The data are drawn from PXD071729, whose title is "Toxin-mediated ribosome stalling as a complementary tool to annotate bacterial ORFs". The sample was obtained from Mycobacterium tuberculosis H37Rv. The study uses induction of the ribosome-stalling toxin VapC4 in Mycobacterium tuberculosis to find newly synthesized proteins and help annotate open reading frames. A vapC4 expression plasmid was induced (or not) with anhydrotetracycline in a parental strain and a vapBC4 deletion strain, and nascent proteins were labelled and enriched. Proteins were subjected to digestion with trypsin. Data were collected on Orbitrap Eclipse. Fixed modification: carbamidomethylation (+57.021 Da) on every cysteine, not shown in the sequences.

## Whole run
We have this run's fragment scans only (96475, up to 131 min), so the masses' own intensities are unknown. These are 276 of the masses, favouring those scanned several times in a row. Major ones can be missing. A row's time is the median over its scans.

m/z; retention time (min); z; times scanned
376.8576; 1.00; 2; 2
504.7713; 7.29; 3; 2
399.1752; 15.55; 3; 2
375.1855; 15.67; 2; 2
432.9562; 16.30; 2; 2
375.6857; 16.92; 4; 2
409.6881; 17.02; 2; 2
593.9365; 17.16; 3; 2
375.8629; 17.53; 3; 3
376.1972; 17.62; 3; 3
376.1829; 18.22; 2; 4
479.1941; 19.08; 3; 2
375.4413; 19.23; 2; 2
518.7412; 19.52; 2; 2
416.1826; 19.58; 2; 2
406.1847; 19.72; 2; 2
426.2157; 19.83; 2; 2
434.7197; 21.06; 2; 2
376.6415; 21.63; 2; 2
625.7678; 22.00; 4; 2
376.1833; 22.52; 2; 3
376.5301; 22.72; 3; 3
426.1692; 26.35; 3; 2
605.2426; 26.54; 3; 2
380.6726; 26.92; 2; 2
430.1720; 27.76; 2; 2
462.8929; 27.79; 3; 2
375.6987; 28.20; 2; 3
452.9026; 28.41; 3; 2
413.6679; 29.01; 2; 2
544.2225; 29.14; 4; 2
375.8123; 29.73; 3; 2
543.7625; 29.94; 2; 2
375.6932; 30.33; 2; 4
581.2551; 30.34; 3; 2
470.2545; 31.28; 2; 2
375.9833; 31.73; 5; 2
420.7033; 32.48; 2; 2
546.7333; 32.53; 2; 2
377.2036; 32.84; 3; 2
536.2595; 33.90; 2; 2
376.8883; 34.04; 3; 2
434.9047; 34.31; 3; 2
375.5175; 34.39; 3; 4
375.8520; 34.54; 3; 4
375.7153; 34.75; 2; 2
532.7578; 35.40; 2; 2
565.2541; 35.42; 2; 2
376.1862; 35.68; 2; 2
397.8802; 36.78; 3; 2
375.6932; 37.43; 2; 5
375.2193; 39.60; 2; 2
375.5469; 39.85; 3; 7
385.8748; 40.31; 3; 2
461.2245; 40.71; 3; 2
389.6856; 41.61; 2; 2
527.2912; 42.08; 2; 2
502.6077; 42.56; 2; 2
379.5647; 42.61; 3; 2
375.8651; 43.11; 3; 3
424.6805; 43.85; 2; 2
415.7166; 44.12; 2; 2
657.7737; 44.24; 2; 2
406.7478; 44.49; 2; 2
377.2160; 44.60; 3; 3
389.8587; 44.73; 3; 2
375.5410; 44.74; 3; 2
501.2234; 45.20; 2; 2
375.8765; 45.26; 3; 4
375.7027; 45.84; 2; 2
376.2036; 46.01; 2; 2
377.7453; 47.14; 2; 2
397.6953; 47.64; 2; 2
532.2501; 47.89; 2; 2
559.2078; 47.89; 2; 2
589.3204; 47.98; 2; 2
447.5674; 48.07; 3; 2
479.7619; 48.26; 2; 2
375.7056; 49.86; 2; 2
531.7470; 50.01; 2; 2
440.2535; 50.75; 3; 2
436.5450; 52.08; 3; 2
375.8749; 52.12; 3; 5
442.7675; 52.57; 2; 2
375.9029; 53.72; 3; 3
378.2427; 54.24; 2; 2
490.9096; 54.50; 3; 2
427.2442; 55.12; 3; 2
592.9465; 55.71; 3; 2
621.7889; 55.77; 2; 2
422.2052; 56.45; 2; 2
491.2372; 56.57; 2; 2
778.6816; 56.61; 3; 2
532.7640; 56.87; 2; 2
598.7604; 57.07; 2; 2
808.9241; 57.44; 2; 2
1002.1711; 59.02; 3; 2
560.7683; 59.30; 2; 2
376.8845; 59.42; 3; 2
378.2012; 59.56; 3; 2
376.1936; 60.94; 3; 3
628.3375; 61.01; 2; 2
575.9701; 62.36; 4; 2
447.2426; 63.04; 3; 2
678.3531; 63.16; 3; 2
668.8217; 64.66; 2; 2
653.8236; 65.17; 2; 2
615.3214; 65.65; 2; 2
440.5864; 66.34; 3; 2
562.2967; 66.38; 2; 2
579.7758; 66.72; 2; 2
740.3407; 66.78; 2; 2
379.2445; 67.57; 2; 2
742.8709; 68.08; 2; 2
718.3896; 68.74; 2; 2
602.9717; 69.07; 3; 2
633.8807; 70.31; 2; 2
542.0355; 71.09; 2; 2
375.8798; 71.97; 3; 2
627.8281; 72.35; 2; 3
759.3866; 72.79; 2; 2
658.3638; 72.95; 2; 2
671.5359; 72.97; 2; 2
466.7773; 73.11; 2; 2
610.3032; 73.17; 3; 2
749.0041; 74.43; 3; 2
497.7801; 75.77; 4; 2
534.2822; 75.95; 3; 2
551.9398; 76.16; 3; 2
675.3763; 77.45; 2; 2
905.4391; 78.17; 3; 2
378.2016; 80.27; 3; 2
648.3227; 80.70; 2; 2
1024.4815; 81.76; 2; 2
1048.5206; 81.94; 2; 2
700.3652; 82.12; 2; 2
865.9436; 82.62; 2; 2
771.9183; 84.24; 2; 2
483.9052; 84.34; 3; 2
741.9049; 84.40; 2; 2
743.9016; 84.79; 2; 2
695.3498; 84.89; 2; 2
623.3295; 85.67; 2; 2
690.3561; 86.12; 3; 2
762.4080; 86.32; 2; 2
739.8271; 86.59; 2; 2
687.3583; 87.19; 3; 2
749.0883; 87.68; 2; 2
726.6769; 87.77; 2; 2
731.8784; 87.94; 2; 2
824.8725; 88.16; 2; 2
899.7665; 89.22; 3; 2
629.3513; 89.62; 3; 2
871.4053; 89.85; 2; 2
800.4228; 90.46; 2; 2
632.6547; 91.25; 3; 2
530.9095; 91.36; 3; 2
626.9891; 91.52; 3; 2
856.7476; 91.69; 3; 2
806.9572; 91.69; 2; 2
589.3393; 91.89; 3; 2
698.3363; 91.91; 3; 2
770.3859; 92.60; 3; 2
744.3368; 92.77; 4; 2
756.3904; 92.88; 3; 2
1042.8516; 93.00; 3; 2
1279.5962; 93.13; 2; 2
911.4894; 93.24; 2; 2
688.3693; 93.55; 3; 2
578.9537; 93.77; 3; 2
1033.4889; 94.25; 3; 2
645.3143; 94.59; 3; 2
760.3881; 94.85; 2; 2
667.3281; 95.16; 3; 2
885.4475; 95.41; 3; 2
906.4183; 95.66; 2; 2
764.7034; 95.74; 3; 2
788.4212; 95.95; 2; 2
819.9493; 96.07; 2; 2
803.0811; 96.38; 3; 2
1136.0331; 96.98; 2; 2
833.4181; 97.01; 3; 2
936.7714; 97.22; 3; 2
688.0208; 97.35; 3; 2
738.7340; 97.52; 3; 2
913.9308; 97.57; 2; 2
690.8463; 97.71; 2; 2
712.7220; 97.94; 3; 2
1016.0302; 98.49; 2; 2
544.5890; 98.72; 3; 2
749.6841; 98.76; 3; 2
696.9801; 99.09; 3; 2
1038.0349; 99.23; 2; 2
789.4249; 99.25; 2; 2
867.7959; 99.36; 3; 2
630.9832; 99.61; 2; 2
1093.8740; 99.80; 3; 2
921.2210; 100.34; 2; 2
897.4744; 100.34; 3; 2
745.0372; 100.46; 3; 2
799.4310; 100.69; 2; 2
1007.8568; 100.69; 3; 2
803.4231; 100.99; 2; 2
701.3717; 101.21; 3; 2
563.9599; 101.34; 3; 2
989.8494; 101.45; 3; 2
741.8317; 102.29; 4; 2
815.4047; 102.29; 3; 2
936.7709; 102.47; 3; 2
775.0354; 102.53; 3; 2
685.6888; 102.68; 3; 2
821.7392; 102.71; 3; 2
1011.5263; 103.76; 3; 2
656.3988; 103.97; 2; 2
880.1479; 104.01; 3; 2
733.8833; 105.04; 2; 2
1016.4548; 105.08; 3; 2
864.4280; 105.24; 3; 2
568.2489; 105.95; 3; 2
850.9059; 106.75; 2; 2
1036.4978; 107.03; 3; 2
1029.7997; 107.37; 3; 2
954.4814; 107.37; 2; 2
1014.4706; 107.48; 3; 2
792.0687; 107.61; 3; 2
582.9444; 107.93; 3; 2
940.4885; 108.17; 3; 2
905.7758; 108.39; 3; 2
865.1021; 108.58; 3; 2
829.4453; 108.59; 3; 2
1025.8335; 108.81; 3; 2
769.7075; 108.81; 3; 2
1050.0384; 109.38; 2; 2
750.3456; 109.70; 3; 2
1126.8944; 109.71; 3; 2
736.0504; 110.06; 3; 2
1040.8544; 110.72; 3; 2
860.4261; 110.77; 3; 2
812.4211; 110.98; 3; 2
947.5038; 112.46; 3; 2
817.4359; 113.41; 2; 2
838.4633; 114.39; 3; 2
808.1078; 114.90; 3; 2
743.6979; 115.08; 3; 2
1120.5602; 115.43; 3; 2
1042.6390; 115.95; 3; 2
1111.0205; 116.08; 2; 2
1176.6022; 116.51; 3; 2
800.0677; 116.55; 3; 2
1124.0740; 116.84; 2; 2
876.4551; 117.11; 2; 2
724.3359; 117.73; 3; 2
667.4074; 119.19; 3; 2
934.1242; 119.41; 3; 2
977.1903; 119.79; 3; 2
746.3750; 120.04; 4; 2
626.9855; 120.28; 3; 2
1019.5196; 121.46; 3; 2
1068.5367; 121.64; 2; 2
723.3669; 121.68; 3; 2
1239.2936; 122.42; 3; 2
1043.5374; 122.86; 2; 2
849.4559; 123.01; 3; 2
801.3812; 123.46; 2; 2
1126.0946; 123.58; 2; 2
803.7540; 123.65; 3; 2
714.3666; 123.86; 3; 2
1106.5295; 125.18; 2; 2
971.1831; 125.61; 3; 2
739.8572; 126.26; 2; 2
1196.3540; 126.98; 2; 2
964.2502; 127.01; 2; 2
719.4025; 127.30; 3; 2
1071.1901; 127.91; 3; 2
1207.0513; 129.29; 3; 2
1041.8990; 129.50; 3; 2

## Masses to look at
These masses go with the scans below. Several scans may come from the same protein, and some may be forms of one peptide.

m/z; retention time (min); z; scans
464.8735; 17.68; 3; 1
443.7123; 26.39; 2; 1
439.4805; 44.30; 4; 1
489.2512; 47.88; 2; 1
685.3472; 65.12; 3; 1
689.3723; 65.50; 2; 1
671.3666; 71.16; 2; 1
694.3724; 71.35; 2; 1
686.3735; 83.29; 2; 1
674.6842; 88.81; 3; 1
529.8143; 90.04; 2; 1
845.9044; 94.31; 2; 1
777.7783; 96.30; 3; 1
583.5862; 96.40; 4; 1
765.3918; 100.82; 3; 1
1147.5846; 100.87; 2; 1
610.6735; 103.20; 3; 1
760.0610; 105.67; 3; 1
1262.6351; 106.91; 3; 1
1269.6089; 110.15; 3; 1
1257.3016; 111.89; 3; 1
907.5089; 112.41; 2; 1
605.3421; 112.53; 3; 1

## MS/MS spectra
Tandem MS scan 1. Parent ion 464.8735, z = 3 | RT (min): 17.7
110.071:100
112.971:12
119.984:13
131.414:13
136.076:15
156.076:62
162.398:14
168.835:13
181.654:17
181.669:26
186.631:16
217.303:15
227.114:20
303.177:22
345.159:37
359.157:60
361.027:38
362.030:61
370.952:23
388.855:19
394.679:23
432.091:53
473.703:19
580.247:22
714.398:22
Marked peaks:
| m/z | ion |
|---|---|
| 156.076 | y_1 +H |
| 227.114 | y_2 +A |
| 580.247 | b_6 |
| 359.157 | b_7^2 +H |
| 394.679 | b_8^2 +A |
| 473.703 | b_10^2 +AS |
| 110.071 | Imm-H |
| 136.076 | Imm-Y |
Best candidate: HEQGAGHAASGYAH (0.90)
From: Acetolactate synthase large subunit IlvB1 (ilvB1, P9WG41)

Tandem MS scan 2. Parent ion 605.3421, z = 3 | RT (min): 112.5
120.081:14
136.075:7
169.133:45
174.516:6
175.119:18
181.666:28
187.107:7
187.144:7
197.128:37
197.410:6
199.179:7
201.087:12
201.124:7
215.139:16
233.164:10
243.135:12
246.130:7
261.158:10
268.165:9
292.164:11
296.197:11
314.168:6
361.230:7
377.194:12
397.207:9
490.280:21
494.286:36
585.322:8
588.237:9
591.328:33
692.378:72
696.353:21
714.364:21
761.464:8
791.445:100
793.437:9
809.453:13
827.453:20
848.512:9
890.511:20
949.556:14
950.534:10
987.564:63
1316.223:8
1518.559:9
Marked peaks:
| m/z | ion |
|---|---|
| 175.119 | y_1 +R |
| 377.194 | y_3 +MA |
| 490.280 | y_4 +L |
| 591.328 | y_5 +T |
| 692.378 | y_6 +T |
| 791.445 | y_7 +V |
| 890.511 | y_8 +V |
| 987.564 | y_9 +P |
| 494.286 | y_9^2 |
| 243.135 | b_2 +EL |
| 314.168 | b_3 +A |
| 714.364 | b_7 |
| 827.453 | b_8 +I |
| 696.353 | b_7-H2O |
| 215.139 | a_2 |
| 169.133 | int(PV-CO) |
| 197.128 | int(PV) |
| 201.087 | int(AE) |
| 201.124 | int(VT) |
| 268.165 | int(GIP) |
| 296.197 | int(PVV) |
Best candidate: ELAELTGIPVVTTLMAR (0.99)
From: Acetolactate synthase large subunit IlvB1 (ilvB1, P9WG41)

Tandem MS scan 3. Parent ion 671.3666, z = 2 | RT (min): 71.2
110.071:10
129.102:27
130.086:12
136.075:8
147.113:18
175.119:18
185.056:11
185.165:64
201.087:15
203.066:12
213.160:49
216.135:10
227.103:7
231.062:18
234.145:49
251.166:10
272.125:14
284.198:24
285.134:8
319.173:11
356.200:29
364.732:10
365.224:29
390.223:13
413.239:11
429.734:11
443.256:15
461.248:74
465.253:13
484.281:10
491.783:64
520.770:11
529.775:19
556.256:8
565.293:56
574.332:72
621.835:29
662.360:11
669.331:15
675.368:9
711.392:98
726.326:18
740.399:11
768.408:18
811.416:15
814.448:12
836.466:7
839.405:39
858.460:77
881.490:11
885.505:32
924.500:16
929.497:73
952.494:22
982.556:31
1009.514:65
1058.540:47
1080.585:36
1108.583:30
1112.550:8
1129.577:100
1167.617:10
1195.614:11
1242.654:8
Marked peaks:
| m/z | ion |
|---|---|
| 175.119 | y_1 +R |
| 319.173 | y_3 +SG |
| 461.248 | y_5 +AA |
| 574.332 | y_6 +I |
| 711.392 | y_7 +H |
| 356.200 | y_7^2 |
| 858.460 | y_8 +F |
| 429.734 | y_8^2 |
| 929.497 | y_9 +A |
| 465.253 | y_9^2 |
| 1058.540 | y_10 +E |
| 529.775 | y_10^2 |
| 1129.577 | y_11 +A |
| 565.293 | y_11^2 |
| 1242.654 | y_12 +L |
| 621.835 | y_12^2 |
| 213.160 | b_2 +VL |
| 284.198 | b_3 +A |
| 413.239 | b_4 +E |
| 484.281 | b_5 +A |
| 768.408 | b_7 +FH |
| 881.490 | b_8 +I |
| 1167.617 | b_12 |
| 520.770 | y_10-H2O^2 |
| 1112.550 | y_11-NH3 |
| 185.165 | a_2 |
| 662.360 | p-H2O^2 |
| 201.087 | int(AE) |
| 272.125 | int(AEA) |
| 285.134 | int(FH) |
| 110.071 | Imm-H |
Best candidate: VLAEAFHIAASGR (0.99)
From: Acetolactate synthase large subunit IlvB1 (ilvB1, P9WG41)

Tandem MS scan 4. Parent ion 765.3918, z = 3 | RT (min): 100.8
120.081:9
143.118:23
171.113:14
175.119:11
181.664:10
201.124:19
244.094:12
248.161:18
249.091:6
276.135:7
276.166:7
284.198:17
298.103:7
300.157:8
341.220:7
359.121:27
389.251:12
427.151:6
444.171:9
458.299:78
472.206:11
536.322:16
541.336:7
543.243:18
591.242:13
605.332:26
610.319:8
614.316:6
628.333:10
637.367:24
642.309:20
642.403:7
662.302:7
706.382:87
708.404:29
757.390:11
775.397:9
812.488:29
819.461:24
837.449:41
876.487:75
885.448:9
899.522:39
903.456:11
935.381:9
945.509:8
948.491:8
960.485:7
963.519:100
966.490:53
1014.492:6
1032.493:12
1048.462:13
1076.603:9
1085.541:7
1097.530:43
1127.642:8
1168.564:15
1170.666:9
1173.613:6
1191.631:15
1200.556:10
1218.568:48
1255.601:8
Marked peaks:
| m/z | ion |
|---|---|
| 248.161 | y_2 +TK |
| 458.299 | y_4 +PI |
| 605.332 | y_5 +M(ox) |
| 706.382 | y_6 +T |
| 819.461 | y_7 +I |
| 876.487 | y_8 +G |
| 963.519 | y_9 +S |
| 1076.603 | y_10 +I |
| 1191.631 | y_11 +D |
| 171.113 | b_2 +GL |
| 284.198 | b_3 +I |
| 341.220 | b_4 +G |
| 628.333 | b_7 +TDA |
| 775.397 | b_8 +F |
| 903.456 | b_9 +Q |
| 1032.493 | b_10 +E |
| 1218.568 | b_12 +AD |
| 541.336 | y_5-CH4SO |
| 812.488 | y_8-CH4SO |
| 899.522 | y_9-CH4SO |
| 945.509 | y_9-H2O |
| 1173.613 | y_11-H2O |
| 610.319 | b_7-H2O |
| 757.390 | b_8-H2O |
| 885.448 | b_9-H2O |
| 1014.492 | b_10-H2O |
| 1085.541 | b_11-H2O |
| 1200.556 | b_12-H2O |
| 143.118 | a_2 |
| 201.124 | int(IS) |
| 249.091 | int(TM(ox)) |
| 276.135 | int(FQ) |
| 300.157 | int(ADI) |
| 444.171 | int(QEAD) |
| 120.081 | Imm-F |
Best candidate: GLIGTDAFQEADISGITM(ox)PITK (0.99)
From: Acetolactate synthase large subunit IlvB1 (ilvB1, P9WG41)
Looks chimeric with: DQDIAVIGGGDSAMEEATFLTR (3+, m/z 766.03): y_1 175.119, b_2 244.094, y_2 276.166, b_3 359.121, y_3 389.251, b_4 472.206, y_4 536.322, b_5 543.243, y_5 637.367, b_6 642.309, y_6 708.404, y_7 837.449, y_8 966.490, y_9 1097.530, y_10 1168.564, y_11 1255.601

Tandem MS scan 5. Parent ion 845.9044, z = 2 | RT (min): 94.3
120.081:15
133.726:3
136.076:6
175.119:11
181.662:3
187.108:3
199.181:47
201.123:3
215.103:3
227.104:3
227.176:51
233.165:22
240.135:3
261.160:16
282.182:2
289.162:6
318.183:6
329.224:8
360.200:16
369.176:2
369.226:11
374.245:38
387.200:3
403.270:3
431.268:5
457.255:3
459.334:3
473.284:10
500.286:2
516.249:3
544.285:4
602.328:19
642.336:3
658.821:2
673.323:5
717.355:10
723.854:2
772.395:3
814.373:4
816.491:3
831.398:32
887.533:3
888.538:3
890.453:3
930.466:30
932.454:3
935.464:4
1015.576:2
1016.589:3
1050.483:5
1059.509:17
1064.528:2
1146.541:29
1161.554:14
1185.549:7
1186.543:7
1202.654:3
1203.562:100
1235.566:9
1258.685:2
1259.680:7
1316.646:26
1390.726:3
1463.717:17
Marked peaks:
| m/z | ion |
|---|---|
| 175.119 | y_1 +R |
| 369.226 | y_3 +PP |
| 642.336 | y_5 +SW |
| 890.453 | y_7 +TF |
| 1050.483 | y_8 +C |
| 1235.566 | y_10 +GQ |
| 215.103 | b_2 +DV |
| 187.108 | a_2 |
| 120.081 | Imm-F |
Best candidate: DVLQGQCTFSWPPR (0.90)
From: Acetolactate synthase large subunit IlvB1 (ilvB1, P9WG41)
Looks chimeric with: IIFLGSEVNDEIANR (2+, m/z 845.44): b_2 227.176, y_2 289.162, y_3 360.200, b_3 374.245, y_4 473.284, y_5 602.328, y_6 717.355, y_7 831.398, y_8 930.466, y_9 1059.509, y_10 1146.541, y_11 1203.562, y_12 1316.646, y_13 1463.717

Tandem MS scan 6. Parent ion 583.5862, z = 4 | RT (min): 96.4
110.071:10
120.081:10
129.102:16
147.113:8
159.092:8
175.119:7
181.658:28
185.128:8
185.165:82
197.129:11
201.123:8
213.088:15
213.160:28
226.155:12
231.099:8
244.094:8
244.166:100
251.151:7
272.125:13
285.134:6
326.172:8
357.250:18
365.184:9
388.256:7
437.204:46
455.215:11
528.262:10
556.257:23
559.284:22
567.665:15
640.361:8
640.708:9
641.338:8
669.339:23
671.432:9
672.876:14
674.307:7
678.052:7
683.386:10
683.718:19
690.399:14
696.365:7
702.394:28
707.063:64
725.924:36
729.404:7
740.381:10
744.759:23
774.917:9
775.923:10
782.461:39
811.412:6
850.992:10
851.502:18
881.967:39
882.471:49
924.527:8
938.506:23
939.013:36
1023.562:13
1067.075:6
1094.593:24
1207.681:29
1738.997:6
Compared with scan 3, the neutral mass is about 989.60 Da heavier. Recurring here: that scan's b_2. Moved by the same mass, divided by the ion's charge: that scan's y_7^2 to 850.992 (y_17^2 here), y_8^2 to 924.527 (y_18^2 here).
Marked peaks:
| m/z | ion |
|---|---|
| 147.113 | y_1 +K |
| 244.166 | y_2 +P |
| 357.250 | y_3 +I |
| 690.399 | y_14^2 |
| 725.924 | y_15^2 +A |
| 782.461 | y_16^2 +I |
| 850.992 | y_17^2 +H |
| 567.665 | y_17^3 |
| 924.527 | y_18^2 +F |
| 640.361 | y_19^3 +A |
| 683.386 | y_20^3 +E |
| 707.063 | y_21^3 +A |
| 744.759 | y_22^3 +L |
| 213.160 | b_2 +VL |
| 1023.562 | b_10 |
| 774.917 | b_16^2 |
| 129.102 | y_1-H2O |
| 226.155 | y_2-H2O |
| 185.165 | a_2 |
| 185.128 | int(LA) |
| 251.151 | int(HI) |
| 272.125 | int(AEA) |
| 285.134 | int(FH) |
| 326.172 | int(DIP) |
| 110.071 | Imm-H |
| 120.081 | Imm-F |
| 683.718 | y_20^3+i |
Best candidate: VLAEAFHIAASGRPGAVLVDIPK (0.99)
From: Acetolactate synthase large subunit IlvB1 (ilvB1, P9WG41)

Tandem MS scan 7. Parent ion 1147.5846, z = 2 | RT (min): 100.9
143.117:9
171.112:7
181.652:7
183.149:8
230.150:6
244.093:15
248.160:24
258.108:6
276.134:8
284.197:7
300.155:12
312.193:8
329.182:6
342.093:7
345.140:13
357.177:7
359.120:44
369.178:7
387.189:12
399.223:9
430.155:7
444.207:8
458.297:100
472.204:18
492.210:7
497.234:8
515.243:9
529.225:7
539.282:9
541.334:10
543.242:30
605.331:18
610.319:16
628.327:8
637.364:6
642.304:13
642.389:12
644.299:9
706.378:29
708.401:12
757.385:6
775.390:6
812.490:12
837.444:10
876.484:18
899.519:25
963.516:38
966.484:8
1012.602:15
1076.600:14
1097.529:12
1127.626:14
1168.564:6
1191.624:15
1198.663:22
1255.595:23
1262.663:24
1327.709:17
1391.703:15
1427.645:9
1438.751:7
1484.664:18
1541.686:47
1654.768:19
The same neutral mass as scan 4, in a different charge state and at about the same time. Recurring here: scan 4's y_2, y_4, y_5, y_6, y_8, y_9, y_10 and y_11.
Marked peaks:
| m/z | ion |
|---|---|
| 248.160 | y_2 +TK |
| 458.297 | y_4 +PI |
| 605.331 | y_5 +M(ox) |
| 706.378 | y_6 +T |
| 876.484 | y_8 +GI |
| 963.516 | y_9 +S |
| 1076.600 | y_10 +I |
| 1191.624 | y_11 +D |
| 1262.663 | y_12 +A |
| 1391.703 | y_13 +E |
| 171.112 | b_2 +GL |
| 284.197 | b_3 +I |
| 628.327 | b_7 |
| 775.390 | b_8 +F |
| 230.150 | y_2-H2O |
| 541.334 | y_5-CH4SO |
| 812.490 | y_8-CH4SO |
| 899.519 | y_9-CH4SO |
| 1012.602 | y_10-CH4SO |
| 1127.626 | y_11-CH4SO |
| 1198.663 | y_12-CH4SO |
| 1327.709 | y_13-CH4SO |
| 539.282 | b_6-H2O |
| 610.319 | b_7-H2O |
| 757.385 | b_8-H2O |
| 143.117 | a_2 |
| 300.155 | int(ADI) |
| 312.193 | int(PIT) |
| 345.140 | int(GTDA) |
| 387.189 | int(IGTD) |
Best candidate: GLIGTDAFQEADISGITM(ox)PITK (0.99)
From: Acetolactate synthase large subunit IlvB1 (ilvB1, P9WG41)
Looks chimeric with: DQDIAVIGGGDSAMEEATFLTR (2+, m/z 1148.54): b_2 244.093, b_3 359.120, b_4 472.204, b_5 543.242, y_5 637.364, b_6 642.304, y_6 708.401, y_7 837.444, y_8 966.484, y_9 1097.529, y_10 1168.564, y_11 1255.595, y_13 1427.645, y_14 1484.664, y_15 1541.686, y_16 1654.768

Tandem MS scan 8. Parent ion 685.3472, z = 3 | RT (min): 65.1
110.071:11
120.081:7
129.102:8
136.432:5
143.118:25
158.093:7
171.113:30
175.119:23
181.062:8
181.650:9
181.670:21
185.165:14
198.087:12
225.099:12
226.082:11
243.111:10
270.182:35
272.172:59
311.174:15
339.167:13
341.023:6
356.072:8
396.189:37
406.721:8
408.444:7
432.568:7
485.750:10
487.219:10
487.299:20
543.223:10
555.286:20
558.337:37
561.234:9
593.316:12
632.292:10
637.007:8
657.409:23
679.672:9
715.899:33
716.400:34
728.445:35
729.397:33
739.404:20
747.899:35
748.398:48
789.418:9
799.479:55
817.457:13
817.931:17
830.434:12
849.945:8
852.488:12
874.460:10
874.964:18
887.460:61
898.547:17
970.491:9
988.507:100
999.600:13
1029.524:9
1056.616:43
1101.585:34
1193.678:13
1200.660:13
Marked peaks:
| m/z | ion |
|---|---|
| 175.119 | y_1 +R |
| 487.299 | y_4 +ALQ |
| 558.337 | y_5 +A |
| 657.409 | y_6 +V |
| 728.445 | y_7 +A |
| 799.479 | y_8 +A |
| 898.547 | y_9 +V |
| 999.600 | y_10 +T |
| 1056.616 | y_11 +G |
| 1193.678 | y_12 +H |
| 747.899 | y_15^2 +PGM(ox) |
| 243.111 | b_2 +QN |
| 158.093 | y_1-NH3 |
| 715.899 | y_15-CH4SO^2 |
| 225.099 | b_2-H2O |
| 226.082 | b_2-NH3 |
| 339.167 | b_3-NH3 |
| 396.189 | b_4-NH3 |
| 543.223 | b_5-NH3 |
| 679.672 | p-NH3^3 |
| 110.071 | Imm-H |
| 716.400 | y_15-CH4SO^2+i |
| 748.398 | y_15^2+i |
Best candidate: QNLGM(ox)PGM(ox)HGTVAAVAALQR (0.99)
From: Acetolactate synthase large subunit IlvB1 (ilvB1, P9WG41)
Looks chimeric with: AVVITGTPEQLSR (2+, m/z 685.89): b_2 171.113, b_3 270.182, y_7 830.434, y_8 887.460, y_9 988.507, y_11 1200.660

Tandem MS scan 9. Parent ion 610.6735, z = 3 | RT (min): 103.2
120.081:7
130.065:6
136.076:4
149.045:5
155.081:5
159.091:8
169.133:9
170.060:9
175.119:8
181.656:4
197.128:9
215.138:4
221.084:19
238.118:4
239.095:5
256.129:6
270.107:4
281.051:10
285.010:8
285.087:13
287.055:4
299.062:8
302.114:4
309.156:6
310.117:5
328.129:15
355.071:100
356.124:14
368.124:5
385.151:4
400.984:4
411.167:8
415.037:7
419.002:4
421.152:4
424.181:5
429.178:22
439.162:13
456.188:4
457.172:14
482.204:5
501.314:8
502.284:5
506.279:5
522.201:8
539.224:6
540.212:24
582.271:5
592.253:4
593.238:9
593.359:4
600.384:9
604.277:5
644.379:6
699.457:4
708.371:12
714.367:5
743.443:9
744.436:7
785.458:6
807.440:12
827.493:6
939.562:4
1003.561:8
Compared with scan 2, this peptide measures about 15.99 Da heavier. Recurring here: scan 2's b_7 and y_1. Shifted by that mass, divided by the ion's charge: that scan's y_4 to 506.279, y_6 to 708.371, y_7 to 807.440, y_9 to 1003.561, y_9^2 to 502.284.
Marked peaks:
| m/z | ion |
|---|---|
| 175.119 | y_1 +R |
| 506.279 | y_4 +LM(ox)A |
| 708.371 | y_6 +TT |
| 807.440 | y_7 +V |
| 1003.561 | y_9 +PV |
| 502.284 | y_9^2 |
| 714.367 | b_7 |
| 743.443 | y_7-CH4SO |
| 939.562 | y_9-CH4SO |
| 215.138 | a_2 |
Best candidate: ELAELTGIPVVTTLM(ox)AR (0.90)
From: Acetolactate synthase large subunit IlvB1 (ilvB1, P9WG41)

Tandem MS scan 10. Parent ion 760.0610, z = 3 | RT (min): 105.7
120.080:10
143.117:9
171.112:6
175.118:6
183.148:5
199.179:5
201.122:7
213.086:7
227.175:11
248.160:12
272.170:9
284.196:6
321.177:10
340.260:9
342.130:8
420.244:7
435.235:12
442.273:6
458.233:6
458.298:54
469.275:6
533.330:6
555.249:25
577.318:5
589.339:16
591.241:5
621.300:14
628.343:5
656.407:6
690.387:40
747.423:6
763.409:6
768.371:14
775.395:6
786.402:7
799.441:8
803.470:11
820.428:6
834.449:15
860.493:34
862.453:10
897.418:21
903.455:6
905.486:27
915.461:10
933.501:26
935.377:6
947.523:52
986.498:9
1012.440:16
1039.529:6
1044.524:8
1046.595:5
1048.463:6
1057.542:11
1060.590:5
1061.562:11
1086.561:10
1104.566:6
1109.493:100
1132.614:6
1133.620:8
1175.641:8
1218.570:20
Against scan 4, the neutral mass is about 15.99 Da lighter. Recurring here: scan 4's b_2, b_3, b_8, b_9, b_12, y_2 and y_4. Shifted by that mass: that scan's y_5 to 589.339, y_6 to 690.387, y_7 to 803.470, y_8 to 860.493, y_9 to 947.523.
Marked peaks:
| m/z | ion |
|---|---|
| 248.160 | y_2 +TK |
| 458.298 | y_4 +PI |
| 589.339 | y_5 +M |
| 690.387 | y_6 +T |
| 803.470 | y_7 +I |
| 860.493 | y_8 +G |
| 947.523 | y_9 +S |
| 1060.590 | y_10 +I |
| 1175.641 | y_11 +D |
| 171.112 | b_2 +GL |
| 284.196 | b_3 +I |
| 442.273 | b_5 +GT |
| 775.395 | b_8 +DAF |
| 903.455 | b_9 +Q |
| 1218.570 | b_12 +EAD |
| 143.117 | a_2 |
| 120.080 | Imm-F |
Best candidate: GLIGTDAFQEADISGITMPITK (0.99)
From: Acetolactate synthase large subunit IlvB1 (ilvB1, P9WG41)
Looks chimeric with: VGQALSVMEAAIPDEFGEPYR (3+, m/z 760.37): y_1 175.118, y_3 435.235, b_5 469.275, y_5 621.300, y_6 768.371, b_9 915.461, b_10 986.498, y_8 1012.440, b_11 1057.542, y_9 1109.493

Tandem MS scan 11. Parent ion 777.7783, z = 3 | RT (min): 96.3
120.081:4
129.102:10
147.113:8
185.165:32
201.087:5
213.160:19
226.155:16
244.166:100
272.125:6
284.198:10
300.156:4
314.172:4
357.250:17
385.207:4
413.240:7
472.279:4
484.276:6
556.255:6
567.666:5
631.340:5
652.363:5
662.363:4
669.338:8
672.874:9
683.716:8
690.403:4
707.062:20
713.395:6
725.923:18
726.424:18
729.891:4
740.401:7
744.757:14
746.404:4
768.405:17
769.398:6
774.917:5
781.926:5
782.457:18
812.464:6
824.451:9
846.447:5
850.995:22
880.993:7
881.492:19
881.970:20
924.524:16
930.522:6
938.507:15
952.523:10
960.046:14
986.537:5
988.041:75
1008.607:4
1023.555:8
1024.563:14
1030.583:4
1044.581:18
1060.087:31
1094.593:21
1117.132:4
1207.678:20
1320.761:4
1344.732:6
Same neutral mass as scan 6, in a different charge state and at about the same time. Shared peaks include that scan's y_3, y_14^2, y_15^2, y_16^2, y_17^2, y_18^2, y_21^3 and y_22^3.
Marked peaks:
| m/z | ion |
|---|---|
| 147.113 | y_1 +K |
| 244.166 | y_2 +P |
| 357.250 | y_3 +I |
| 472.279 | y_4 +D |
| 1008.607 | y_10 |
| 690.403 | y_14^2 |
| 725.923 | y_15^2 +A |
| 782.457 | y_16^2 +I |
| 850.995 | y_17^2 +H |
| 924.524 | y_18^2 +F |
| 960.046 | y_19^2 +A |
| 1024.563 | y_20^2 +E |
| 1060.087 | y_21^2 +A |
| 707.062 | y_21^3 |
| 744.757 | y_22^3 +L |
| 213.160 | b_2 +VL |
| 284.198 | b_3 +A |
| 413.240 | b_4 +E |
| 484.276 | b_5 +A |
| 631.340 | b_6 +F |
| 768.405 | b_7 +H |
| 881.492 | b_8 +I |
| 952.523 | b_9 +A |
| 1023.555 | b_10 +A |
| 662.363 | b_13^2 +SGR |
| 774.917 | b_16^2 +PGA |
| 824.451 | b_17^2 +V |
| 880.993 | b_18^2 +L |
| 930.522 | b_19^2 +V |
| 988.041 | b_20^2 +D |
| 1044.581 | b_21^2 +I |
| 129.102 | y_1-H2O |
| 226.155 | y_2-H2O |
| 185.165 | a_2 |
| 201.087 | int(AE) |
| 272.125 | int(AEA) |
| 314.172 | int(LAE) |
| 385.207 | int(LAEA) |
| 120.081 | Imm-F |
| 726.424 | y_15^2+i |
Best candidate: VLAEAFHIAASGRPGAVLVDIPK (0.99)
From: Acetolactate synthase large subunit IlvB1 (ilvB1, P9WG41)

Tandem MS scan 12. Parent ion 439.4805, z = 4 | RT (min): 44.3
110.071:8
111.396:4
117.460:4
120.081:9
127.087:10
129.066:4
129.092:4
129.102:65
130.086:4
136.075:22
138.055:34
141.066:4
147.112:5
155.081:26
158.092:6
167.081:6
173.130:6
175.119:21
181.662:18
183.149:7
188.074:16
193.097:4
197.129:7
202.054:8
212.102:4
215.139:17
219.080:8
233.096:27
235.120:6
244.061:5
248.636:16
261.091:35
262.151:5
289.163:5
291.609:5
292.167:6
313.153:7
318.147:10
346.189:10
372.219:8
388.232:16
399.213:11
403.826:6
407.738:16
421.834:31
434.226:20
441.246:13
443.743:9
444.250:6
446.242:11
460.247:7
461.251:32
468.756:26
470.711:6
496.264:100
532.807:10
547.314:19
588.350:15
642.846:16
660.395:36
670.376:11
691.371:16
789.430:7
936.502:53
Marked peaks:
| m/z | ion |
|---|---|
| 175.119 | y_1 +R |
| 262.151 | y_2 +S |
| 399.213 | y_3 +H |
| 496.264 | y_4 +P |
| 248.636 | y_4^2 |
| 936.502 | y_8 |
| 468.756 | y_8^2 |
| 532.807 | y_9^2 +K |
| 642.846 | y_11^2 +GY |
| 691.371 | y_12^2 +P |
| 461.251 | y_12^3 |
| 346.189 | y_12^4 |
| 261.091 | b_2 +ME |
| 158.092 | y_1-NH3 |
| 460.247 | y_8-NH3^2 |
| 233.096 | a_2 |
| 127.087 | int(PG-CO) |
| 155.081 | int(PG) |
| 212.102 | int(PN) |
| 235.120 | int(PH) |
| 292.167 | int(YK) |
| 313.153 | int(PNT) |
| 318.147 | int(PGY) |
| 441.246 | int(KPNT) |
| 446.242 | int(PGYK) |
| 110.071 | Imm-H |
| 136.075 | Imm-Y |
Best candidate: MELPGYKPNTKPHSR (0.99)
From: Acetolactate synthase large subunit IlvB1 (ilvB1, P9WG41)

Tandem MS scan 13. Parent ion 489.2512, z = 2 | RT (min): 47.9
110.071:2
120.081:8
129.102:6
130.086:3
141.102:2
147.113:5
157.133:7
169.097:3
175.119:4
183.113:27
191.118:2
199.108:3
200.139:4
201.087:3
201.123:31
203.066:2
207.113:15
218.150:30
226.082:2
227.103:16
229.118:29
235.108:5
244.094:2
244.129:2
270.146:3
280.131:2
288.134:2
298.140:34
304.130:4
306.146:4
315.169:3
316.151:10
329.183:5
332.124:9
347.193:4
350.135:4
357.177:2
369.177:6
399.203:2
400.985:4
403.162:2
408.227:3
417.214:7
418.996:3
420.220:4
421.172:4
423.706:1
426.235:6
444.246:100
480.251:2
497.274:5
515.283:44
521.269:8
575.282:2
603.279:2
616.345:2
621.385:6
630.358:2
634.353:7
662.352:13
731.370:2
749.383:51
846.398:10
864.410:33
Marked peaks:
| m/z | ion |
|---|---|
| 147.113 | y_1 +K |
| 218.150 | y_2 +A |
| 347.193 | y_3 +E |
| 444.246 | y_4 +P |
| 515.283 | y_5 +A |
| 662.352 | y_6 +F |
| 749.383 | y_7 +S |
| 864.410 | y_8 +D |
| 229.118 | b_2 +LD |
| 316.151 | b_3 +S |
| 129.102 | y_1-H2O |
| 130.086 | y_1-NH3 |
| 200.139 | y_2-H2O |
| 329.183 | y_3-H2O |
| 426.235 | y_4-H2O |
| 497.274 | y_5-H2O |
| 731.370 | y_7-H2O |
| 846.398 | y_8-H2O |
| 423.706 | y_8-H2O^2 |
| 298.140 | b_3-H2O |
| 201.123 | a_2 |
| 141.102 | int(AP-CO) |
| 169.097 | int(AP) |
| 199.108 | int(PE-CO) |
| 201.087 | int(EA) |
| 203.066 | int(DS) |
| 207.113 | int(SF-CO) |
| 227.103 | int(PE) |
| 235.108 | int(SF) |
| 288.134 | int(SFA-H2O) |
| 306.146 | int(SFA) |
| 332.124 | int(DSF-H2O) |
| 350.135 | int(DSF) |
| 369.177 | int(APEA) |
| 421.172 | int(DSFA) |
| 120.081 | Imm-F |
Best candidate: LDSFAPEAK (0.99)
From: Acetolactate synthase large subunit IlvB1 (ilvB1, P9WG41)

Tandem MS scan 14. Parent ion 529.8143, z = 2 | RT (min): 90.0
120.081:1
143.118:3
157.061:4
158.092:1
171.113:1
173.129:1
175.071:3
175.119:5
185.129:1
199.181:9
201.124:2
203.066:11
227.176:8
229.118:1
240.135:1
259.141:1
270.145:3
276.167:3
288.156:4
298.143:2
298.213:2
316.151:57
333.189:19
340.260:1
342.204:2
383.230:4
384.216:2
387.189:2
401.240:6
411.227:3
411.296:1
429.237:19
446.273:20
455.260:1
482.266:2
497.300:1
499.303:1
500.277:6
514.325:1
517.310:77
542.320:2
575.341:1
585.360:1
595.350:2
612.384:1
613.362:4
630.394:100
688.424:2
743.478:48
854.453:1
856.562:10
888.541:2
Marked peaks:
| m/z | ion |
|---|---|
| 175.119 | y_1 +R |
| 276.167 | y_2 +T |
| 333.189 | y_3 +G |
| 446.273 | y_4 +L |
| 517.310 | y_5 +A |
| 630.394 | y_6 +I |
| 743.478 | y_7 +L |
| 856.562 | y_8 +L |
| 203.066 | b_2 +SD |
| 316.151 | b_3 +L |
| 429.237 | b_4 +L |
| 542.320 | b_5 +I |
| 613.362 | b_6 +A |
| 158.092 | y_1-NH3 |
| 259.141 | y_2-NH3 |
| 499.303 | y_5-H2O |
| 612.384 | y_6-H2O |
| 298.143 | b_3-H2O |
| 411.227 | b_4-H2O |
| 595.350 | b_6-H2O |
| 175.071 | a_2 |
| 288.156 | a_3 |
| 401.240 | a_4 |
| 514.325 | a_5 |
| 585.360 | a_6 |
| 143.118 | int(LG-CO) |
| 171.113 | int(LG) |
| 185.129 | int(IA) |
| 199.181 | int(LL-CO) |
| 201.124 | int(DL-CO) |
| 227.176 | int(LL) |
| 229.118 | int(DL) |
| 298.213 | int(LIA) |
| 340.260 | int(LLI) |
| 342.204 | int(DLL) |
| 411.296 | int(LLIA) |
Best candidate: SDLLIALGTR (0.99)
From: Acetolactate synthase large subunit IlvB1 (ilvB1, P9WG41)

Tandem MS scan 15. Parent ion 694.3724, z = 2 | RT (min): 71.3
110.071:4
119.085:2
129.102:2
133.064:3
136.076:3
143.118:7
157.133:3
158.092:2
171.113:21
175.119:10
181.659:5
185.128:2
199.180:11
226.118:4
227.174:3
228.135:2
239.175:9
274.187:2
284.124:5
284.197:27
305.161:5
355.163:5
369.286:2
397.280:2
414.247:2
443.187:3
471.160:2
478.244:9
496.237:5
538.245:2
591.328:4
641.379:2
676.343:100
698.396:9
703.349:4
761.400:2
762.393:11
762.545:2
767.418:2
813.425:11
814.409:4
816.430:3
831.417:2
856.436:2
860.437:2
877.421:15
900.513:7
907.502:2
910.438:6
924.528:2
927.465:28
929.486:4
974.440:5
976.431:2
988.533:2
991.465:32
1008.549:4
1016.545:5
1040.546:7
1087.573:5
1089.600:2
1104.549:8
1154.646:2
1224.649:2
Marked peaks:
| m/z | ion |
|---|---|
| 175.119 | y_1 +R |
| 274.187 | y_2 +V |
| 478.244 | y_4 +GM(ox) |
| 591.328 | y_5 +L |
| 762.393 | y_7 +GN |
| 877.421 | y_8 +N(deam) |
| 991.465 | y_9 +N |
| 496.237 | y_9^2 |
| 1104.549 | y_10 +I |
| 171.113 | b_2 +VA |
| 284.197 | b_3 +L |
| 397.280 | b_4 +I |
| 158.092 | y_1-NH3 |
| 414.247 | y_4-CH4SO |
| 698.396 | y_7-CH4SO |
| 813.425 | y_8-CH4SO |
| 927.465 | y_9-CH4SO |
| 974.440 | y_9-NH3 |
| 1040.546 | y_10-CH4SO |
| 143.118 | a_2 |
| 369.286 | a_4 |
Best candidate: VALINN(deam)GNLGM(ox)VR (0.99)
From: Acetolactate synthase large subunit IlvB1 (ilvB1, P9WG41)

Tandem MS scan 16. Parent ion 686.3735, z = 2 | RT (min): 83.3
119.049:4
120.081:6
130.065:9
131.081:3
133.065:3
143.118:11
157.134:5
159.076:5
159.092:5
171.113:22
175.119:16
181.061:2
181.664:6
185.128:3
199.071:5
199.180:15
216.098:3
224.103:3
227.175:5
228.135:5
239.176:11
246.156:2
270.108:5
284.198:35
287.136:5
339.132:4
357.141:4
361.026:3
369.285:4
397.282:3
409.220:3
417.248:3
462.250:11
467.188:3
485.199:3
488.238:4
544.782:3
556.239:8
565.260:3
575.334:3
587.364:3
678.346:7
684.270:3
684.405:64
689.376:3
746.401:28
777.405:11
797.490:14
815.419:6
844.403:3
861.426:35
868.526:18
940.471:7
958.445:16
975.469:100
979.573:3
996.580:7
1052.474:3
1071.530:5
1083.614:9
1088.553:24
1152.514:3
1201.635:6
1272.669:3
Against scan 15, this peptide measures about 16.00 Da lighter. The peaks in common include that scan's b_2, b_3, b_4 and y_1. Moved by the same mass: scan 15's y_4 to 462.250, y_5 to 575.334, y_7 to 746.401, y_8 to 861.426, y_9 to 975.469.
Marked peaks:
| m/z | ion |
|---|---|
| 175.119 | y_1 +R |
| 462.250 | y_4 +GMV |
| 575.334 | y_5 +L |
| 689.376 | y_6 +N |
| 746.401 | y_7 +G |
| 861.426 | y_8 +N(deam) |
| 975.469 | y_9 +N |
| 488.238 | y_9^2 |
| 1088.553 | y_10 +I |
| 544.782 | y_10^2 |
| 1201.635 | y_11 +L |
| 1272.669 | y_12 +A |
| 171.113 | b_2 +VA |
| 284.198 | b_3 +L |
| 397.282 | b_4 +I |
| 844.403 | y_8-NH3 |
| 958.445 | y_9-NH3 |
| 1071.530 | y_10-NH3 |
| 143.118 | a_2 |
| 369.285 | a_4 |
| 157.134 | int(AL-CO) |
| 185.128 | int(AL) |
| 199.180 | int(LI-CO) |
| 227.175 | int(LI) |
| 228.135 | int(IN) |
Best candidate: VALINN(deam)GNLGMVR (0.99)
From: Acetolactate synthase large subunit IlvB1 (ilvB1, P9WG41)

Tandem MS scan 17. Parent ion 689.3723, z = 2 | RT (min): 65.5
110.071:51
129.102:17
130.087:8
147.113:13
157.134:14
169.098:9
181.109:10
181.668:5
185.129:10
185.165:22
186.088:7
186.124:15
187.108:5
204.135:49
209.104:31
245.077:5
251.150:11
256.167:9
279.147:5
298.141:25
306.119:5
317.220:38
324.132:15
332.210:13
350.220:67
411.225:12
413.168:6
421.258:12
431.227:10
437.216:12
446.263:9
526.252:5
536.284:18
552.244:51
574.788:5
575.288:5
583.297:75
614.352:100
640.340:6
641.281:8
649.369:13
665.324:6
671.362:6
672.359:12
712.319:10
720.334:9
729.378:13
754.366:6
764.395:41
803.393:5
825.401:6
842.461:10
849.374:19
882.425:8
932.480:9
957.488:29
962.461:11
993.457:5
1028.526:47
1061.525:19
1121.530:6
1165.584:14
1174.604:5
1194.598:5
Marked peaks:
| m/z | ion |
|---|---|
| 147.113 | y_1 +K |
| 204.135 | y_2 +G |
| 317.220 | y_3 +I |
| 446.263 | y_4 +E |
| 614.352 | y_6 +PA |
| 729.378 | y_7 +D |
| 842.461 | y_8 +I |
| 957.488 | y_9 +D |
| 1028.526 | y_10 +A |
| 1165.584 | y_11 +H |
| 583.297 | y_11^2 |
| 350.220 | b_3 +VIH |
| 421.258 | b_4 +A |
| 536.284 | b_5 +D |
| 649.369 | b_6 +I |
| 764.395 | b_7 +D |
| 431.227 | b_8^2 +P |
| 932.480 | b_9 +A |
| 1061.525 | b_10 +E |
| 1174.604 | b_11 +I |
| 129.102 | y_1-H2O |
| 130.087 | y_1-NH3 |
| 186.124 | y_2-H2O |
| 187.108 | y_2-NH3 |
| 574.788 | y_11-NH3^2 |
| 332.210 | b_3-H2O |
| 185.165 | a_2 |
| 169.098 | int(PA) |
| 181.109 | int(HA-CO) |
| 209.104 | int(HA) |
| 251.150 | int(IH) |
| 298.141 | int(PAE) |
| 324.132 | int(HAD) |
| 411.225 | int(PAEI) |
| 413.168 | int(DPAE) |
| 437.216 | int(IHAD) |
| 110.071 | Imm-H |
| 575.288 | y_11-NH3^2+i |
Best candidate: VIHADIDPAEIGK (0.99)
From: Acetolactate synthase large subunit IlvB1 (ilvB1, P9WG41)

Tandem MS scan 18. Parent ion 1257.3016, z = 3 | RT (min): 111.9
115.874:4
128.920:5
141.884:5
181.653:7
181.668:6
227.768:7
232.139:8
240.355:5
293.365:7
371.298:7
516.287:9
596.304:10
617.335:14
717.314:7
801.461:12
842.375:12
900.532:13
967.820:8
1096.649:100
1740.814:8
Marked peaks:
| m/z | ion |
|---|---|
| 232.139 | y_2 +GR |
| 516.287 | y_5 +GQV |
| 617.335 | y_6 +T |
| 801.461 | y_8 +AI |
| 900.532 | y_9 +V |
| 1096.649 | y_11 +PV |
| 717.314 | b_7-H2O |
| 596.304 | int(PLADAQ) |
Best candidate: VGVCM(ox)ATSGPGATNLVTPLADAQMDSIPVVAITGQVGR (0.30) or VGVCMATSGPGATNLVTPLADAQM(ox)DSIPVVAITGQVGR (0.25)
Same sequence; the site is what is uncertain.
From: Acetolactate synthase large subunit IlvB1 (ilvB1, P9WG41), if the peptide is right

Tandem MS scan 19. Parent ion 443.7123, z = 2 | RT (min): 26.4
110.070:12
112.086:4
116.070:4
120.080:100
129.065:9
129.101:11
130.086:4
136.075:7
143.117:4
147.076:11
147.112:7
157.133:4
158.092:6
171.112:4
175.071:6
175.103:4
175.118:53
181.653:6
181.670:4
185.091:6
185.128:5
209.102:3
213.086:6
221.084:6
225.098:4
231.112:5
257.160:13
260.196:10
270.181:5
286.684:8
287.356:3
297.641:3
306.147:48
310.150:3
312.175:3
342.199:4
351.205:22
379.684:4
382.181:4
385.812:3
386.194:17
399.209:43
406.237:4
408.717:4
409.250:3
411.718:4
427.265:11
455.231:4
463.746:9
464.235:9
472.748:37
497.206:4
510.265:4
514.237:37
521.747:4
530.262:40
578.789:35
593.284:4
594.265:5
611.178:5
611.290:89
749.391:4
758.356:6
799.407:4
Marked peaks:
| m/z | ion |
|---|---|
| 175.118 | y_1 +R |
| 312.175 | y_2 +H |
| 399.209 | y_3 +S |
| 514.237 | y_4 +D |
| 611.290 | y_5 +P |
| 306.147 | y_5^2 |
| 758.356 | y_6 +F |
| 379.684 | y_6^2 |
| 129.065 | b_2 +GA |
| 158.092 | y_1-NH3 |
| 382.181 | y_3-NH3 |
| 497.206 | y_4-NH3 |
| 593.284 | y_5-H2O |
| 594.265 | y_5-NH3 |
| 297.641 | y_5-NH3^2 |
| 185.091 | int(PD-CO) |
| 213.086 | int(PD) |
| 225.098 | int(SH) |
| 110.070 | Imm-H |
| 112.086 | Imm-R-NH3 |
| 120.080 | Imm-F |
Best candidate: GAFPDSHR (0.99)
From: Acetolactate synthase large subunit IlvB1 (ilvB1, P9WG41)

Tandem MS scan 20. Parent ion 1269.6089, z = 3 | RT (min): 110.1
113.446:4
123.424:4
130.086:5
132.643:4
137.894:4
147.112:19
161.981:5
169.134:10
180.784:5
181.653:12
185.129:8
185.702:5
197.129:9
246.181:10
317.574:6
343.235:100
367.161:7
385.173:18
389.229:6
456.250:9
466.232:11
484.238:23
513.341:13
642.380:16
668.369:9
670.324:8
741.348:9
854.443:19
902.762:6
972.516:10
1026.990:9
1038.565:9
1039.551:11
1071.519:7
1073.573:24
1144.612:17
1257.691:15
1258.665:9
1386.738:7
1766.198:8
Marked peaks:
| m/z | ion |
|---|---|
| 147.112 | y_1 +K |
| 246.181 | y_2 +V |
| 343.235 | y_3 +P |
| 513.341 | y_5 +GI |
| 642.380 | y_6 +E |
| 972.516 | y_9 +CAV |
| 1073.573 | y_10 +T |
| 1144.612 | y_11 +A |
| 1257.691 | y_12 +L |
| 1386.738 | y_13 +E |
| 185.129 | b_2 +IA |
| 1038.565 | b_10 |
| 130.086 | y_1-NH3 |
| 169.134 | int(PV-CO) |
| 197.129 | int(PV) |
| 385.173 | int(PGTE) |
| 484.238 | int(PGTEV) |
| 670.324 | int(PGTEVW) |
Best candidate: IALPGTEVWAIDGDGCFQM(ox)TNQELATCAVEGIPVK (0.90)
From: Acetolactate synthase large subunit IlvB1 (ilvB1, P9WG41)

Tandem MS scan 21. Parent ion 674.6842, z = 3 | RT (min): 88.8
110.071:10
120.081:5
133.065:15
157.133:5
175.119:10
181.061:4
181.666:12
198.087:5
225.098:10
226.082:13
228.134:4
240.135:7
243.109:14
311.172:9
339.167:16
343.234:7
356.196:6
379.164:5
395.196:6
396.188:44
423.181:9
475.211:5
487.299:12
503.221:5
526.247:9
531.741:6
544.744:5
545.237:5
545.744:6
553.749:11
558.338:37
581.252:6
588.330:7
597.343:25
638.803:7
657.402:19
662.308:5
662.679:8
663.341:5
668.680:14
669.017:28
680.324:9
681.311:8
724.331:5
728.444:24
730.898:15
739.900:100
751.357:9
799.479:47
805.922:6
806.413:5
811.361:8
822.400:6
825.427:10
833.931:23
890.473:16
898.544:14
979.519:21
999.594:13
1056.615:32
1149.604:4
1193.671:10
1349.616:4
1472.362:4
Relative to scan 8, this peptide measures about 31.99 Da lighter. The peaks in common include scan 8's y_5, y_6, y_7, y_8, y_9, y_10, y_11 and y_12.
Marked peaks:
| m/z | ion |
|---|---|
| 175.119 | y_1 +R |
| 487.299 | y_4 +ALQ |
| 558.338 | y_5 +A |
| 657.402 | y_6 +V |
| 728.444 | y_7 +A |
| 799.479 | y_8 +A |
| 898.544 | y_9 +V |
| 999.594 | y_10 +T |
| 1056.615 | y_11 +G |
| 1193.671 | y_12 +H |
| 597.343 | y_12^2 |
| 739.900 | y_15^2 +PGM |
| 833.931 | y_17^2 +GM |
| 890.473 | y_18^2 +L |
| 243.109 | b_2 +QN |
| 356.196 | b_3 +L |
| 588.330 | y_12-H2O^2 |
| 730.898 | y_15-H2O^2 |
| 825.427 | y_17-NH3^2 |
| 225.098 | b_2-H2O |
| 226.082 | b_2-NH3 |
| 339.167 | b_3-NH3 |
| 396.188 | b_4-NH3 |
| 526.247 | b_5-H2O |
| 680.324 | b_7-H2O |
| 681.311 | b_7-NH3 |
| 811.361 | b_8-H2O |
| 475.211 | b_9-NH3^2 |
| 503.221 | b_10-H2O^2 |
| 553.749 | b_11-H2O^2 |
| 638.803 | b_13-H2O^2 |
| 668.680 | p-H2O^3 |
| 669.017 | p-NH3^3 |
| 228.134 | int(NL) |
| 423.181 | int(PGMH) |
| 581.252 | int(PGMHGT) |
| 110.071 | Imm-H |
Best candidate: QNLGMPGMHGTVAAVAALQR (0.99)
From: Acetolactate synthase large subunit IlvB1 (ilvB1, P9WG41)

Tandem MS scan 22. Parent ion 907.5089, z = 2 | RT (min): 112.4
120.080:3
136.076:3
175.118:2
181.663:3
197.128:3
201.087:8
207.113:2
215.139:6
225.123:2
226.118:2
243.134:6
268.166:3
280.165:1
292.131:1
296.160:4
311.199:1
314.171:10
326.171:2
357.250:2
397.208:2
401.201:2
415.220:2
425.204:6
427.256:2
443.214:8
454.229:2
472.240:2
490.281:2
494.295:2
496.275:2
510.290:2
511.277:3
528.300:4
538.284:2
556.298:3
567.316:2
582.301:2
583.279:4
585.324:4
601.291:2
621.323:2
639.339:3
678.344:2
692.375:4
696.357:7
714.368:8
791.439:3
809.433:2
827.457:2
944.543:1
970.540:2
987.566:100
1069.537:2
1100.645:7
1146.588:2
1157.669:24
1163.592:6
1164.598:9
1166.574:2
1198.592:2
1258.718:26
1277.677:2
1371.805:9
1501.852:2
Same neutral mass as scan 2, at another charge and at about the same time. Shared peaks include that scan's b_3, b_7, b_8, y_1, y_4, y_6, y_7 and y_9.
Marked peaks:
| m/z | ion |
|---|---|
| 175.118 | y_1 +R |
| 490.281 | y_4 +LMA |
| 692.375 | y_6 +TT |
| 791.439 | y_7 +V |
| 987.566 | y_9 +PV |
| 1100.645 | y_10 +I |
| 1157.669 | y_11 +G |
| 1258.718 | y_12 +T |
| 1371.805 | y_13 +L |
| 243.134 | b_2 +EL |
| 314.171 | b_3 +A |
| 443.214 | b_4 +E |
| 556.298 | b_5 +L |
| 714.368 | b_7 +TG |
| 827.457 | b_8 +I |
| 970.540 | y_9-NH3 |
| 225.123 | b_2-H2O |
| 296.160 | b_3-H2O |
| 425.204 | b_4-H2O |
| 538.284 | b_5-H2O |
| 639.339 | b_6-H2O |
| 696.357 | b_7-H2O |
| 809.433 | b_8-H2O |
| 215.139 | a_2 |
| 415.220 | a_4 |
| 528.300 | a_5 |
| 197.128 | int(PV) |
| 201.087 | int(AE) |
| 268.166 | int(GIP) |
| 401.201 | int(ELTG) |
| 427.256 | int(LAEL) |
Best candidate: ELAELTGIPVVTTLMAR (0.99)
From: Acetolactate synthase large subunit IlvB1 (ilvB1, P9WG41)

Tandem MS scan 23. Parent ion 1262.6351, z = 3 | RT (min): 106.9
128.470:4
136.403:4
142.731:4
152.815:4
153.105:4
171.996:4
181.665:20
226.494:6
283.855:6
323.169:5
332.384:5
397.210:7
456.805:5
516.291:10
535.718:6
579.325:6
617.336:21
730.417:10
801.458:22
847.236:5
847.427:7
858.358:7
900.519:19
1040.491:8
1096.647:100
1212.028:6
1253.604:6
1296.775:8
Marked peaks:
| m/z | ion |
|---|---|
| 516.291 | y_5 |
| 617.336 | y_6 +T |
| 730.417 | y_7 +I |
| 801.458 | y_8 +A |
| 900.519 | y_9 +V |
| 1096.647 | y_11 +PV |
| 1296.775 | y_13 +SI |
| 397.210 | int(PLAD) |
Best candidate: VGVCM(ox)ATSGPGATNLVTPLADAQM(ox)DSIPVVAITGQVGR (0.60)
From: Acetolactate synthase large subunit IlvB1 (ilvB1, P9WG41), if the peptide is right

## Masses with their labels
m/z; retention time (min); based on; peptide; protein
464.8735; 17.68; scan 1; HEQGAGHAASGYAH; ilvB1
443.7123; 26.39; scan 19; GAFPDSHR; ilvB1
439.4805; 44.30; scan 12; MELPGYKPNTKPHSR; ilvB1
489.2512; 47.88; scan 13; LDSFAPEAK; ilvB1
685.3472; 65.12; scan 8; QNLGM(ox)PGM(ox)HGTVAAVAALQR; ilvB1
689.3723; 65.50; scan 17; VIHADIDPAEIGK; ilvB1
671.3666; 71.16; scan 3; VLAEAFHIAASGR; ilvB1
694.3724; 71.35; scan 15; VALINN(deam)GNLGM(ox)VR; ilvB1
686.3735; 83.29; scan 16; VALINN(deam)GNLGMVR; ilvB1
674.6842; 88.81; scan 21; QNLGMPGMHGTVAAVAALQR; ilvB1
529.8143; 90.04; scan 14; SDLLIALGTR; ilvB1
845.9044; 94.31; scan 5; DVLQGQCTFSWPPR; ilvB1
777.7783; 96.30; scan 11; VLAEAFHIAASGRPGAVLVDIPK; ilvB1
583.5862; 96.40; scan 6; VLAEAFHIAASGRPGAVLVDIPK; ilvB1
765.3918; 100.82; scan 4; GLIGTDAFQEADISGITM(ox)PITK; ilvB1
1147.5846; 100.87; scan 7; GLIGTDAFQEADISGITM(ox)PITK; ilvB1
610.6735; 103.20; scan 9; ELAELTGIPVVTTLM(ox)AR; ilvB1
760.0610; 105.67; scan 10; GLIGTDAFQEADISGITMPITK; ilvB1
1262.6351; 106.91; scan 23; VGVCM(ox)ATSGPGATNLVTPLADAQM(ox)DSIPVVAITGQVGR (uncertain); ilvB1, if the peptide is right
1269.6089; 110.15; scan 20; IALPGTEVWAIDGDGCFQM(ox)TNQELATCAVEGIPVK; ilvB1
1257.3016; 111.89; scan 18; VGVCM(ox)ATSGPGATNLVTPLADAQMDSIPVVAITGQVGR (only a guess); ilvB1, if the peptide is right
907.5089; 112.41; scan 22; ELAELTGIPVVTTLMAR; ilvB1
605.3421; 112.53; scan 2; ELAELTGIPVVTTLMAR; ilvB1

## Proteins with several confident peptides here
- Scans 1, 2, 3, 4, 5, 6, 7, 8, 9, 10, 11, 12, 13, 14, 15, 16, 17, 19, 20, 21 and 22: 14 peptides of Acetolactate synthase large subunit IlvB1 (ilvB1, P9WG41). These scans cover residues 84-97, 140-161, 175-226, 260-314, 323-344 and 467-514 of its 618 residues. Scans 18 and 23 may belong here too.